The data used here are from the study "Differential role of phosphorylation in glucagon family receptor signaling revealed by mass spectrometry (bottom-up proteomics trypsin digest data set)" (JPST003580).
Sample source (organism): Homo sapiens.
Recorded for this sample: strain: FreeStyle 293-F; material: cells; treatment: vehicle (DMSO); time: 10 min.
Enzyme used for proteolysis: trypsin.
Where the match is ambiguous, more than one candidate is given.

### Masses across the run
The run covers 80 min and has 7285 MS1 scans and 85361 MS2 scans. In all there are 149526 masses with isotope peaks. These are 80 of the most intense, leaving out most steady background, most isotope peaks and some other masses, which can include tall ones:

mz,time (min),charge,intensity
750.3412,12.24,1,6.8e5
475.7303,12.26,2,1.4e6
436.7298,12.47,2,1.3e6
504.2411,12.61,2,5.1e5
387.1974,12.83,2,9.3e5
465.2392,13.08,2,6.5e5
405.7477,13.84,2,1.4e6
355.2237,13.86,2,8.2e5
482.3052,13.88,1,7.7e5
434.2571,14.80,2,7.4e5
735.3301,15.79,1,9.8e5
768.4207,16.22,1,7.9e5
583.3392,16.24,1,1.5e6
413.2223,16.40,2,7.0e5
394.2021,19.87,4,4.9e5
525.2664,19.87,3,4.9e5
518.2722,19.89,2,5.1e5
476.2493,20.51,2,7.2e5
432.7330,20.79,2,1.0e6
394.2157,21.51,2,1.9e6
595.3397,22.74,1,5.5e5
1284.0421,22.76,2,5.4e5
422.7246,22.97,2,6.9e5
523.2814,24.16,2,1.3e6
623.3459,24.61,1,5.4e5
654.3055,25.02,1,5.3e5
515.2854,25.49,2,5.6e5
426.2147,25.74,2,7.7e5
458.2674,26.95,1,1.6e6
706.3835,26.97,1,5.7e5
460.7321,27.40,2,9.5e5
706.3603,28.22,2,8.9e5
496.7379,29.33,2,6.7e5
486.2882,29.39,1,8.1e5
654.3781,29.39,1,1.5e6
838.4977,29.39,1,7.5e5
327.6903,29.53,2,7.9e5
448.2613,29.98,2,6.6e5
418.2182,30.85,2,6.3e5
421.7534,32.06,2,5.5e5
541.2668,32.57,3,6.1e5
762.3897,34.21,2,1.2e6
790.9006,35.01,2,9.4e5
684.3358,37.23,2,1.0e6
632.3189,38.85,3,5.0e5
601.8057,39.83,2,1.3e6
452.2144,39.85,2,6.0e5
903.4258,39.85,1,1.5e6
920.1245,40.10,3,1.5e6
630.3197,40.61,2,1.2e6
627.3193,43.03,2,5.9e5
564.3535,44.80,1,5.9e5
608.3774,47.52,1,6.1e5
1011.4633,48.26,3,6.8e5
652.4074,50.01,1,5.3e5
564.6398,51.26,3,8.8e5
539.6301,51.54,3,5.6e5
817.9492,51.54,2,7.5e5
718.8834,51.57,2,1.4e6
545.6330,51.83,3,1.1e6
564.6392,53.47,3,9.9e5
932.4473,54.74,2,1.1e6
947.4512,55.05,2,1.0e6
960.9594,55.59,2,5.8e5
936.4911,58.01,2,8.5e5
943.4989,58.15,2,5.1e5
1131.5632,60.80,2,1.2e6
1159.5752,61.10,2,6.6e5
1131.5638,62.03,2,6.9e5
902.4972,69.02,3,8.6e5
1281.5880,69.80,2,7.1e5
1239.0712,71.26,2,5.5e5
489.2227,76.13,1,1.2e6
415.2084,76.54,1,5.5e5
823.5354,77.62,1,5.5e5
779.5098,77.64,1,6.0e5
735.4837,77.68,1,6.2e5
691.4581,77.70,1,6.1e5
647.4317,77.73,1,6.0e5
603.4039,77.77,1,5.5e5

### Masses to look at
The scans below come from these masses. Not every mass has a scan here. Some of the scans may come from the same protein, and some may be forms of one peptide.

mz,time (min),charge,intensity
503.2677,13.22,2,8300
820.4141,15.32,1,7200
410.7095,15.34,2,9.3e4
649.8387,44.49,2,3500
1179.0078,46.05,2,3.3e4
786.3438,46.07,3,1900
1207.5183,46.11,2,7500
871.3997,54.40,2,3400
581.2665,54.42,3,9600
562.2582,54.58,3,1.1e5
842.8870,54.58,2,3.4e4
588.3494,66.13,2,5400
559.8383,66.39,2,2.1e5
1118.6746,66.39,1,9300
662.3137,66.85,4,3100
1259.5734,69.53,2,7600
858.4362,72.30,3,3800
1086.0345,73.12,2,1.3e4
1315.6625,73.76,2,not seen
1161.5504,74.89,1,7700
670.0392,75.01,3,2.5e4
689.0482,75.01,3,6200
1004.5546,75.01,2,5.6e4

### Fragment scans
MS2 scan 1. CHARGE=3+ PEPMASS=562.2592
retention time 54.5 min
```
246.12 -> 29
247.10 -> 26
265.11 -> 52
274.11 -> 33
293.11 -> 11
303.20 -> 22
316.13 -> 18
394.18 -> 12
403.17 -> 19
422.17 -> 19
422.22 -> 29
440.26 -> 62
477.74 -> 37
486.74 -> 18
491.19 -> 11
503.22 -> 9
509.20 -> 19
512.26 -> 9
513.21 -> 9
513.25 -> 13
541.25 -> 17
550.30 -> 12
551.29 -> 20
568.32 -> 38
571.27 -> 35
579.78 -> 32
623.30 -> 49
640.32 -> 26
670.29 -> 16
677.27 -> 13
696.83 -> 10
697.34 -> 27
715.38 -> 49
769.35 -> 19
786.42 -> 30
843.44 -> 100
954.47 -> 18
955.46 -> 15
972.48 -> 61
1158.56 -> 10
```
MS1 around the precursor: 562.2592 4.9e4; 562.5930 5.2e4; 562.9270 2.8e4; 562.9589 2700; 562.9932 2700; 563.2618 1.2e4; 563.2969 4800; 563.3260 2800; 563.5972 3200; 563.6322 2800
Ranking: {"EYFSWEGAFQHVGK": "99%"}
Peak identities:
y3: 303.20
y4: 440.26
y5: 568.32
y6: 715.38
y7: 786.42
y8: 843.44
y8 2+: 422.22
y9: 972.48
y9 2+: 486.74
y10: 1158.56
y10 2+: 579.78
y11 2+: 623.30
y12 2+: 696.83
b2: 293.11
y5-NH3: 551.29
y9-H2O: 954.47
y9-NH3: 955.46
y9-H2O 2+: 477.74
y10-NH3 2+: 571.27
y13-H2O 2+: 769.35
b3-H2O: 422.17
b4-H2O: 509.20
a2: 265.11
int(SW-CO): 246.12
int(SW): 274.11
int(WE): 316.13
int(FQHV): 512.26

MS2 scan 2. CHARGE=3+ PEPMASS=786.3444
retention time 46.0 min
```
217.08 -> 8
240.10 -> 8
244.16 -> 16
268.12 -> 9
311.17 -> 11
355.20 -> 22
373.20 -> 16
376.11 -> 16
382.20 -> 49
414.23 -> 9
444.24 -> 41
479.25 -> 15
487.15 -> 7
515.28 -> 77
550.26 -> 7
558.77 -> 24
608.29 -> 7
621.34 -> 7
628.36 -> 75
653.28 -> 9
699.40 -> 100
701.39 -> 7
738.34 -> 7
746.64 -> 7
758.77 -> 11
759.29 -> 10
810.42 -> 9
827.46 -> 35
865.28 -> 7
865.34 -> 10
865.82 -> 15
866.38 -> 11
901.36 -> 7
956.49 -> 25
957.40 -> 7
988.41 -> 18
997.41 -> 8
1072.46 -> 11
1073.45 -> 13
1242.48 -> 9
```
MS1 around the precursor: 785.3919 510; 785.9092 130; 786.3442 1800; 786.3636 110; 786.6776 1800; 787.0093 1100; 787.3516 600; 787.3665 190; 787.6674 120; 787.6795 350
Ranking: {"AAAPAPEEEMDEC[Carbamidomethyl]EQALAAEPK": "99%"}
Peak identities:
y2: 244.16
y3: 373.20
y4: 444.24
y5: 515.28
y6: 628.36
y7: 699.40
y8: 827.46
y8 2+: 414.23
y9: 956.49
y10 2+: 558.77
y17 2+: 988.41
y19 2+: 1072.46
b4: 311.17
b5: 382.20
b6: 479.25
b7: 608.29
b9: 866.38
b10: 997.41
y3-H2O: 355.20
y8-NH3: 810.42
y10-NH3 2+: 550.26
int(EMD): 376.11

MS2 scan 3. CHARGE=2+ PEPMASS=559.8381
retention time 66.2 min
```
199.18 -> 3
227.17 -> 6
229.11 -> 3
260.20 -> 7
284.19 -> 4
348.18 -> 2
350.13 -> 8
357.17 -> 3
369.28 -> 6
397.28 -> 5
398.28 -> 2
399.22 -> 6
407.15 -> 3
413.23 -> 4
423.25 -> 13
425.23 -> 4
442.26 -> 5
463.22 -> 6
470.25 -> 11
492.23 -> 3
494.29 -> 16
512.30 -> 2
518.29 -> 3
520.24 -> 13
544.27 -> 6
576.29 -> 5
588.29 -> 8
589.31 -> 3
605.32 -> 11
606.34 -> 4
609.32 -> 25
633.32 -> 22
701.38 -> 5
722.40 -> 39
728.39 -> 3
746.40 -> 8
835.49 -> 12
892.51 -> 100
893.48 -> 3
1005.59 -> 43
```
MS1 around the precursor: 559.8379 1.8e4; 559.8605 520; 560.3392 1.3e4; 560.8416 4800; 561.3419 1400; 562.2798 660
Ranking: {"ILGLLDAYLK": "99%"}
Peak identities:
y2: 260.20
y3: 423.25
y4: 494.29
y5: 609.32
y6: 722.40
y7: 835.49
y8: 892.51
y9: 1005.59
b2: 227.17
b3: 284.19
b4: 397.28
a2: 199.18
a4: 369.28
int(DAY): 350.13
int(GLLD): 399.22
int(LLDA): 413.23
int(LDAY): 463.22

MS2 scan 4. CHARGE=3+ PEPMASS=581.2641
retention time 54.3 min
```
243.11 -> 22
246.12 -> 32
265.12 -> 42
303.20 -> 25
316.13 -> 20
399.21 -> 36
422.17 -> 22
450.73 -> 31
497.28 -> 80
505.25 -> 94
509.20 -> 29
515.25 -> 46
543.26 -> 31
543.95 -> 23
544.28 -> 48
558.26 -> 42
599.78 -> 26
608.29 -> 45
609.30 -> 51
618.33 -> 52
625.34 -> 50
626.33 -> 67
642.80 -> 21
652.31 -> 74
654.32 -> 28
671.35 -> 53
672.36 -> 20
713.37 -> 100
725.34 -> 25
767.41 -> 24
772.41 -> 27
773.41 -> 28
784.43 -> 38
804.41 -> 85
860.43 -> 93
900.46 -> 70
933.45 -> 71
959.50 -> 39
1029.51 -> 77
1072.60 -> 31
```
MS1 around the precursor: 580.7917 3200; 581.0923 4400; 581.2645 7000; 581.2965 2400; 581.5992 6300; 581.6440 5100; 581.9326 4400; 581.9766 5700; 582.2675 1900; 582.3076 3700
Against scan 1, the neutral mass is about 57.01 Da heavier. Shared peaks include scan 1's y3. Shifted by that mass, divided by the ion's charge: that scan's y4 to 497.28, y5 to 625.34, y6 to 772.41, y8 to 900.46, y8 2+ to 450.73.
Ranking: {"EYFSWEGAFQH[Carbamidomethyl]VGK": "90%"}
Peak identities:
y3: 303.20
y4: 497.28
y5: 625.34
y6: 772.41
y8: 900.46
y8 2+: 450.73
y9: 1029.51
y9 2+: 515.25
y10 2+: 608.29
y12 2+: 725.34
y10-NH3 2+: 599.78
y11-H2O 2+: 642.80
b3-H2O: 422.17
b4-H2O: 509.20
a2: 265.12

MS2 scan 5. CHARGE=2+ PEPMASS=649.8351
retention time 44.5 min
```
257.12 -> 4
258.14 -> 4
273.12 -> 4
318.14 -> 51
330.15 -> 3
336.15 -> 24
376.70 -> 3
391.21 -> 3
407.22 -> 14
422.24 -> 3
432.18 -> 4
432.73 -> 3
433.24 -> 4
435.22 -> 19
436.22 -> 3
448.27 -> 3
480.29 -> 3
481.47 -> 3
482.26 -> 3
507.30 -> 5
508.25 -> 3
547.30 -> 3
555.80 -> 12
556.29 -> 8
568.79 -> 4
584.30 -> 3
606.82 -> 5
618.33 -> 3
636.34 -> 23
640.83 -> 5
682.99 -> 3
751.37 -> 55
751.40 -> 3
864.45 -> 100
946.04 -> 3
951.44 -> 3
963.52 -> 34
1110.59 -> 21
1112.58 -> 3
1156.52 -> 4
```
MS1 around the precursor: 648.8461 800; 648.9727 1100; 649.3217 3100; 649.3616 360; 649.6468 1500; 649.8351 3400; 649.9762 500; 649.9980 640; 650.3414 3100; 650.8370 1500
Ranking: {"STFVLDEFK[Carbamidomethyl]R": "70%", "something unlisted": "30%"}
Peak identities:
y3: 507.30
y4: 636.34
y5: 751.37
y6: 864.45
y6 2+: 432.73
y7: 963.52
y7 2+: 482.26
y8: 1110.59
y8 2+: 555.80
b3: 336.15
b4: 435.22
y4-H2O: 618.33
b3-H2O: 318.14
prec-H2O 2+: 640.83

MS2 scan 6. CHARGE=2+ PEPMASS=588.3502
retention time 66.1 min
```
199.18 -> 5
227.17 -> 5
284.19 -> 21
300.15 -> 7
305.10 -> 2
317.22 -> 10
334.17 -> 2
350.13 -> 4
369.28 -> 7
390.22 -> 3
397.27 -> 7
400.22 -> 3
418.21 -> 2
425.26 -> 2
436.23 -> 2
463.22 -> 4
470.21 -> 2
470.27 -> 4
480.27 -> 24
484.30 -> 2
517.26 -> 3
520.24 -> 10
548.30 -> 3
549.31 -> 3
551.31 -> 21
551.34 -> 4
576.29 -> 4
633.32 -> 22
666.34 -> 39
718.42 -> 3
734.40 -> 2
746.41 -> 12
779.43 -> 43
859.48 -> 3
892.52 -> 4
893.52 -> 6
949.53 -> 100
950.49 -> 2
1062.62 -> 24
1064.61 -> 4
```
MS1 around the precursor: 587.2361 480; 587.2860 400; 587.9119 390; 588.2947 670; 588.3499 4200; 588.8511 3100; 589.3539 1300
Ranking: unknown

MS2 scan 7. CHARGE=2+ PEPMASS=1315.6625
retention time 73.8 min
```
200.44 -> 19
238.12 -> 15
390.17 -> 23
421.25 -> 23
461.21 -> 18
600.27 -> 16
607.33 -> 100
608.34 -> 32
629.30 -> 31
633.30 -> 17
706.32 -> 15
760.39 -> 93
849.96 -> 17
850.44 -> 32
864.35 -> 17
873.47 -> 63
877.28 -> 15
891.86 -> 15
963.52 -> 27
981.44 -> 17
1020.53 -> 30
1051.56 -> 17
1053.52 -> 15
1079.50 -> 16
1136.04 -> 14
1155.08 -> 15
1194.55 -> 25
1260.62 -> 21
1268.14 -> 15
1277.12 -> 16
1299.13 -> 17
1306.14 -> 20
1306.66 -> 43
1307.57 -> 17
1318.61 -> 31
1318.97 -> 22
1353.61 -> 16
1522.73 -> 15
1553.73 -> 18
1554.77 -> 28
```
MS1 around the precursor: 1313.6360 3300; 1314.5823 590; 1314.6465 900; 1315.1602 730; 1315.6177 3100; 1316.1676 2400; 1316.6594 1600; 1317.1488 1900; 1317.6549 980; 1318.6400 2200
Ranking: {"[Carbamidomethyl]-NAFASVILFGTNNSSSISGVWVFR": "40%", "something unlisted": "60%"}
Peak identities:
y3: 421.25
y4: 607.33
y7: 850.44
y8: 963.52
y14: 1553.73
b3: 390.17
b4: 461.21
b7: 760.39
b8: 873.47
b9: 1020.53
b6-H2O: 629.30
prec-H2O 2+: 1306.66

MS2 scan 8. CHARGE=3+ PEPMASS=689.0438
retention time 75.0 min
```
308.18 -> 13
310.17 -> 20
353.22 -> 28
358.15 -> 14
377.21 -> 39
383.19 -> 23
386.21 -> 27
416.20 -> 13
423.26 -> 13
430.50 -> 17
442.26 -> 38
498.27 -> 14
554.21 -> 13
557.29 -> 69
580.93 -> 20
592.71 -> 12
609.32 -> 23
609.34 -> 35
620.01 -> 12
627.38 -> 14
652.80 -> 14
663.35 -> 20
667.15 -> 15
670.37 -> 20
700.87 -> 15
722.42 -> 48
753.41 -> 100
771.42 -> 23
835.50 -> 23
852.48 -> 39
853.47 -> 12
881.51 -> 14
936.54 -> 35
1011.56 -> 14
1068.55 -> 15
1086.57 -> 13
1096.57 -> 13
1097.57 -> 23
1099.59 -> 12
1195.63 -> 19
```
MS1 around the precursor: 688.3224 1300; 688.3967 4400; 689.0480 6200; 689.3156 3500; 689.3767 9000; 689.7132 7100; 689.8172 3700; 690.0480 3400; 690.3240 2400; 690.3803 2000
Ranking: {"[Carbamidomethyl]-VTLADITVVC[Carbamidomethyl]TLLWLYK": "75%", "something unlisted": "25%"}
Peak identities:
y2: 310.17
y3: 423.26
y4: 609.34
y5: 722.42
y6: 835.50
y7: 936.54
y8: 1096.57
b4: 442.26
b5: 557.29
b6: 670.37
b7: 771.42
b3-H2O: 353.22
b7-H2O: 753.41
b8-H2O: 852.48

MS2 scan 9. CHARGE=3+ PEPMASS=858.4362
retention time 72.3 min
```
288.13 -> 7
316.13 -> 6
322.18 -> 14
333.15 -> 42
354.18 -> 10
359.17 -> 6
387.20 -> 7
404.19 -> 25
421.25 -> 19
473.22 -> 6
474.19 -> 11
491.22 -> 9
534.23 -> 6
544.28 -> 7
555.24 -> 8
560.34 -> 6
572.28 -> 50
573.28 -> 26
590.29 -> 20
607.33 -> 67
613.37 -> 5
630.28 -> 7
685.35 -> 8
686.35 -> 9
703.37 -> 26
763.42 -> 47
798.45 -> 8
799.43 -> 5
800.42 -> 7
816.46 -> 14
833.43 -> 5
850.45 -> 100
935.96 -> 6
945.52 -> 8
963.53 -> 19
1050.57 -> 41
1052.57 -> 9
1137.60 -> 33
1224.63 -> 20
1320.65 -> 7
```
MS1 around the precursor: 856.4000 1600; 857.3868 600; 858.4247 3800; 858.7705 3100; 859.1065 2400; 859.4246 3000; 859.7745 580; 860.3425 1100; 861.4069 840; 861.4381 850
Ranking: {"NAFASVILFGTNNSSSISGVWVFR": "99%"}
Peak identities:
y2: 322.18
y3: 421.25
y4: 607.33
y6: 763.42
y7: 850.45
y9: 1050.57
y10: 1137.60
y11: 1224.63
y17 2+: 935.96
b3: 333.15
b4: 404.19
b5: 491.22
b6: 590.29
b7: 703.37
b8: 816.46
b9: 963.53
y7-NH3: 833.43
y12-H2O: 1320.65
b3-NH3: 316.13
b5-H2O: 473.22
b5-NH3: 474.19
b6-H2O: 572.28
b7-H2O: 685.35
b7-NH3: 686.35
b8-H2O: 798.45
b8-NH3: 799.43
b9-H2O: 945.52

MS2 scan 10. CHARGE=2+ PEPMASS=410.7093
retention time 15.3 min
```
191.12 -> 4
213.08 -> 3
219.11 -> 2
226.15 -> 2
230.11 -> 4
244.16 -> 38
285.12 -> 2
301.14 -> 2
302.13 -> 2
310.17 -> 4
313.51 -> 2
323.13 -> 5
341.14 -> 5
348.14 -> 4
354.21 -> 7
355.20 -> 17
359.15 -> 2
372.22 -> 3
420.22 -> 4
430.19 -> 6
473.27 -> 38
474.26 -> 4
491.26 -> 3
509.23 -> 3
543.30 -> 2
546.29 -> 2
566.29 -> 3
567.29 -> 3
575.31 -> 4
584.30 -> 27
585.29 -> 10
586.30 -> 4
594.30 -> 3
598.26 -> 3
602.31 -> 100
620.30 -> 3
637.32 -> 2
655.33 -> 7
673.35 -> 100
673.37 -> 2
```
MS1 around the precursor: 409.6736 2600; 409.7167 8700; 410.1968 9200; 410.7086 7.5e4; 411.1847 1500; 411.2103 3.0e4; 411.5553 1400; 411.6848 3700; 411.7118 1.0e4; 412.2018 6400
Ranking: {"FAETQPK": "99%"}
Peak identities:
y2: 244.16
y3: 372.22
y4: 473.27
y5: 602.31
y6: 673.35
b2: 219.11
y2-H2O: 226.15
y3-H2O: 354.21
y3-NH3: 355.20
y5-H2O: 584.30
y6-H2O: 655.33
a2: 191.12
int(TQ): 230.11
int(AET): 302.13
int(ETQ-H2O): 341.14
int(ETQ): 359.15
int(AETQ): 430.19

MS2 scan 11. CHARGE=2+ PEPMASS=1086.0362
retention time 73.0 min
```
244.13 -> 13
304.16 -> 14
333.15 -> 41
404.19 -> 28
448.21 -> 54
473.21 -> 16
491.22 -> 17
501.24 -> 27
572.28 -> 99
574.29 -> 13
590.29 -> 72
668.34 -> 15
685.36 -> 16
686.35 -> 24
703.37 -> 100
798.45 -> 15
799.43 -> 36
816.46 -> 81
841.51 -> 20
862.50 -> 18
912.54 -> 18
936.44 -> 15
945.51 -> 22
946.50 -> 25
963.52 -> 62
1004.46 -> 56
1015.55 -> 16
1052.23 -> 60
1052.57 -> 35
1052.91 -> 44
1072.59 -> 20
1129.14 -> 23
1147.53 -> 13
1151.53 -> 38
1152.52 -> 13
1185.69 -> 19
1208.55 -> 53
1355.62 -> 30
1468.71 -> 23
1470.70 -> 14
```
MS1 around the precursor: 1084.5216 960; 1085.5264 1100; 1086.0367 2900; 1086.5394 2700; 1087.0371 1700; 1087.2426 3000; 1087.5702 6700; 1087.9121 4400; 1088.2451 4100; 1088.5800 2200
Compared with scan 9, the neutral mass is about 402.23 Da lighter. Recurring here: that scan's b3, b4, b5, b6, b7, b8 and b9. Moved by the same mass: that scan's y7 to 448.21 (y4 here).
Ranking: {"NAFASVILFGTNNSSSISGVW": "99%"}
Peak identities:
y2: 304.16
y4: 448.21
y9: 936.44
y11: 1151.53
y12: 1208.55
y13: 1355.62
y14: 1468.71
b3: 333.15
b4: 404.19
b5: 491.22
b6: 590.29
b7: 703.37
b8: 816.46
b9: 963.52
b5-H2O: 473.21
b6-H2O: 572.28
b7-H2O: 685.36
b7-NH3: 686.35
b8-H2O: 798.45
b8-NH3: 799.43
b9-H2O: 945.51
b9-NH3: 946.50
int(SGV): 244.13

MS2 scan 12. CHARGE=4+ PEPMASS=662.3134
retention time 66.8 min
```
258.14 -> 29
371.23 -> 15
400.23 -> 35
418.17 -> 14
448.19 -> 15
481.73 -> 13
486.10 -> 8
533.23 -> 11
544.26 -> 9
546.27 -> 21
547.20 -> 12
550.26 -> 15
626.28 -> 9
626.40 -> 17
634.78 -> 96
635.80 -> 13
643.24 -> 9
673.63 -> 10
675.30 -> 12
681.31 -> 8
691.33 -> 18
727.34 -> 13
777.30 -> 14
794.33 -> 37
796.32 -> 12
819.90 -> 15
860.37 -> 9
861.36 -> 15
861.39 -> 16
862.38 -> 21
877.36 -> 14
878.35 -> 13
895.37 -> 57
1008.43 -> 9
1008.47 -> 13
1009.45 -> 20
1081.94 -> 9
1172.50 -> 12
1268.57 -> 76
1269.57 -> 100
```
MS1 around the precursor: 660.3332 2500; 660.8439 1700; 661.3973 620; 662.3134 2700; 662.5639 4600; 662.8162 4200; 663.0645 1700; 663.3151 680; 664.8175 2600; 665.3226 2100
Ranking: {"[Carbamidomethyl]-KYSNEDTLSVALPYFWEHFDK": "70%", "something unlisted": "30%"}
Peak identities:
y4: 546.27
y5: 675.30
y6: 861.39
y9: 1268.57
y9 2+: 634.78
y10 2+: 691.33
b4: 550.26
b6: 794.33
b7: 895.37
b7 2+: 448.19
b8: 1008.47
b14 2+: 819.90
y9-NH3 2+: 626.28
b4-NH3: 533.23
b6-NH3: 777.30
b7-H2O: 877.36
b7-NH3: 878.35
int(LSVA): 371.23
int(PYFWEH): 860.37
y9 isotope: 1269.57

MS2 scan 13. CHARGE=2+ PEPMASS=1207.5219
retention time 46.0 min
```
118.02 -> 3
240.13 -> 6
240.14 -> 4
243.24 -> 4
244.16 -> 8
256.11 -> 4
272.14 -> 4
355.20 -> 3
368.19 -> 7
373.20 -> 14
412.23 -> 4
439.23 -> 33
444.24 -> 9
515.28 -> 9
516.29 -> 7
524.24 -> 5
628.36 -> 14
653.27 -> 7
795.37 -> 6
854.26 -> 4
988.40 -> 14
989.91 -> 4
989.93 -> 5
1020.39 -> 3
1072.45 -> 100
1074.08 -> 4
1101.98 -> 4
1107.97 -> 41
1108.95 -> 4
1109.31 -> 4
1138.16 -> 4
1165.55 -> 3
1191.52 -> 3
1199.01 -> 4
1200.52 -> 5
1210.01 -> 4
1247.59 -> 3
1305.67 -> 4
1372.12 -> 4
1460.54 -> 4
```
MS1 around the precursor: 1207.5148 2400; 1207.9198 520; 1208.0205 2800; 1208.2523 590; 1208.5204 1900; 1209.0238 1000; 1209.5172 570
Ranking: {"[Carbamidomethyl]-AAAPAPEEEMDEC[Carbamidomethyl]EQALAAEPK": "35%", "something unlisted": "65%"}
Peak identities:
y2: 244.16
y3: 373.20
y4: 444.24
y5: 515.28
y6: 628.36
y17 2+: 988.40
y19 2+: 1072.45
y20 2+: 1107.97
b4: 368.19
b5: 439.23
y3-H2O: 355.20
prec-NH3 2+: 1199.01
int(PAPEEE): 653.27

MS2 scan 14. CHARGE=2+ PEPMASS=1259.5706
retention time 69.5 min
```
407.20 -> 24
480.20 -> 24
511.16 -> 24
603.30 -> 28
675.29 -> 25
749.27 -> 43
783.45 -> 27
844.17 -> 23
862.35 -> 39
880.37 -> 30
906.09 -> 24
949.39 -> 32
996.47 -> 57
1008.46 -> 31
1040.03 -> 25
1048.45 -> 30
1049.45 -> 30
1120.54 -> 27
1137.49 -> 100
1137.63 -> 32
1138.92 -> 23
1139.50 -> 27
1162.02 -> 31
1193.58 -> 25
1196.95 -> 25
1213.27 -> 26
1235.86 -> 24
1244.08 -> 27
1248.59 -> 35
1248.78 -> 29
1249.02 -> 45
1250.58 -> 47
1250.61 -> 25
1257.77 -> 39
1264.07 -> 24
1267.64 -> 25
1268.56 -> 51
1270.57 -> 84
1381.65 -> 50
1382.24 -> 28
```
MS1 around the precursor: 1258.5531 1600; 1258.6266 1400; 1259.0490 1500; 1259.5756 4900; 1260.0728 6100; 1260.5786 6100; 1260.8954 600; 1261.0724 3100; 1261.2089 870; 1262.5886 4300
Ranking: unidentified

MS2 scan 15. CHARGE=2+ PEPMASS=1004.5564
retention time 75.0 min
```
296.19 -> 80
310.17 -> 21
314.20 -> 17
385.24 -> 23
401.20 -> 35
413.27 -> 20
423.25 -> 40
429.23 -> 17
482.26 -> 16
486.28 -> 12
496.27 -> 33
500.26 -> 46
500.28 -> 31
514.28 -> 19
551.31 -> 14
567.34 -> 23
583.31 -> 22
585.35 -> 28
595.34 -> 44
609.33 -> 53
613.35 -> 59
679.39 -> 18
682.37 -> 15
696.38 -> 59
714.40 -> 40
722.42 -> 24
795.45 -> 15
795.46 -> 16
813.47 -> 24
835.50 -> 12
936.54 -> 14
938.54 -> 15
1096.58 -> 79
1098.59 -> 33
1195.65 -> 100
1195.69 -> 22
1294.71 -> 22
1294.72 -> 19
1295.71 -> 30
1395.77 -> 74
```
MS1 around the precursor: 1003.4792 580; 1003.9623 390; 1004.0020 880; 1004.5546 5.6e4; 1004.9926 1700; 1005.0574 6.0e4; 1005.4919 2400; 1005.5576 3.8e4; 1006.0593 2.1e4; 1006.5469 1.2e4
Ranking: {"VTLADITVVC[Carbamidomethyl]TLLWLYK": "99%"}
Peak identities:
y2: 310.17
y3: 423.25
y4: 609.33
y5: 722.42
y6: 835.50
y7: 936.54
y8: 1096.58
y9: 1195.65
y10: 1294.72
y11: 1395.77
b3: 314.20
b4: 385.24
b5: 500.28
b6: 613.35
b7: 714.40
b8: 813.47
b3-H2O: 296.19
b5-H2O: 482.26
b6-H2O: 595.34
b7-H2O: 696.38
b8-H2O: 795.46
a6: 585.35
int(TLAD): 401.20
int(DITV): 429.23

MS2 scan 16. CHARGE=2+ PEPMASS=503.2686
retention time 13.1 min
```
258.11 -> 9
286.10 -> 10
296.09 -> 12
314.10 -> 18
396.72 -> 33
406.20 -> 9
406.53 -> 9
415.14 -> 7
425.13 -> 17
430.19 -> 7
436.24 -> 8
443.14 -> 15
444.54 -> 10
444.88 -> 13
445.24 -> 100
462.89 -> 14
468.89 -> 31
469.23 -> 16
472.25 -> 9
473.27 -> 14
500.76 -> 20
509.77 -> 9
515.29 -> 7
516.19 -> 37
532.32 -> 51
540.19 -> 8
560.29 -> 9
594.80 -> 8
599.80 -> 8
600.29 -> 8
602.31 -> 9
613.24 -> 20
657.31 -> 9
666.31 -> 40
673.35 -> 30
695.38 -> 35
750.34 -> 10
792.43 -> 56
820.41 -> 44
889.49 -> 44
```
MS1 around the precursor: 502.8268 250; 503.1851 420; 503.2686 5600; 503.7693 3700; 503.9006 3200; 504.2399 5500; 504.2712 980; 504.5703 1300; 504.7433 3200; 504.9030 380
Ranking: {"[Carbamidomethyl]-KFAETQPK": "20%", "K[Carbamidomethyl]FAETQPK": "20%", "something unlisted": "60%"}
The peaks do not settle the modification site.
Peak identities for the first candidate:
y4: 473.27
y5: 602.31
y6: 673.35
y7: 820.41

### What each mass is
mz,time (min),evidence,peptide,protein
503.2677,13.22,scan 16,[Carbamidomethyl]-KFAETQPK (only a guess),"EEF1G, if the peptide is right"
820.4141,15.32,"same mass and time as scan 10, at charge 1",FAETQPK,EEF1G
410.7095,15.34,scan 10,FAETQPK,EEF1G
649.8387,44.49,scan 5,STFVLDEFK[Carbamidomethyl]R (uncertain),"EEF1G, if the peptide is right"
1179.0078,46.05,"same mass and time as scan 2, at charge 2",AAAPAPEEEMDEC[Carbamidomethyl]EQALAAEPK,EEF1G
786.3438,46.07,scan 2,AAAPAPEEEMDEC[Carbamidomethyl]EQALAAEPK,EEF1G
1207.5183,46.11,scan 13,[Carbamidomethyl]-AAAPAPEEEMDEC[Carbamidomethyl]EQALAAEPK (only a guess),"EEF1G, if the peptide is right"
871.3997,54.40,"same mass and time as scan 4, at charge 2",EYFSWEGAFQH[Carbamidomethyl]VGK,EEF1G
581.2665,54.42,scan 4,EYFSWEGAFQH[Carbamidomethyl]VGK,EEF1G
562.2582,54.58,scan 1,EYFSWEGAFQHVGK,EEF1G
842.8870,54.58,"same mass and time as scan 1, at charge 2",EYFSWEGAFQHVGK,EEF1G
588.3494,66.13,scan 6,unknown,-
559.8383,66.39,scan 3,ILGLLDAYLK,EEF1G
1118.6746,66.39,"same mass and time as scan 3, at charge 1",ILGLLDAYLK,EEF1G
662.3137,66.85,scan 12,[Carbamidomethyl]-KYSNEDTLSVALPYFWEHFDK (uncertain),"EEF1G, if the peptide is right"
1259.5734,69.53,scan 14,unknown,-
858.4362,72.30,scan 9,NAFASVILFGTNNSSSISGVWVFR,EEF1G
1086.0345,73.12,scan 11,NAFASVILFGTNNSSSISGVW,EEF1G
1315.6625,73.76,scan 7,[Carbamidomethyl]-NAFASVILFGTNNSSSISGVWVFR (only a guess),"EEF1G, if the peptide is right"
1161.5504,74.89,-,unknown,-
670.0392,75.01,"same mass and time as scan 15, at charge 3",VTLADITVVC[Carbamidomethyl]TLLWLYK,EEF1G
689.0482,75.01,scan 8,[Carbamidomethyl]-VTLADITVVC[Carbamidomethyl]TLLWLYK (uncertain),"EEF1G, if the peptide is right"
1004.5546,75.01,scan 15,VTLADITVVC[Carbamidomethyl]TLLWLYK,EEF1G

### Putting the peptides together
- Scans 1, 2, 3, 4, 9, 10, 11 and 15: 7 peptides of Elongation factor 1-gamma (EEF1G, P26641). These scans cover residues 138-147, 157-173, 221-227, 254-275, 355-378 and 415-428 of its 437 residues. Scans 5, 7, 8, 12, 13 and 16 may belong here too.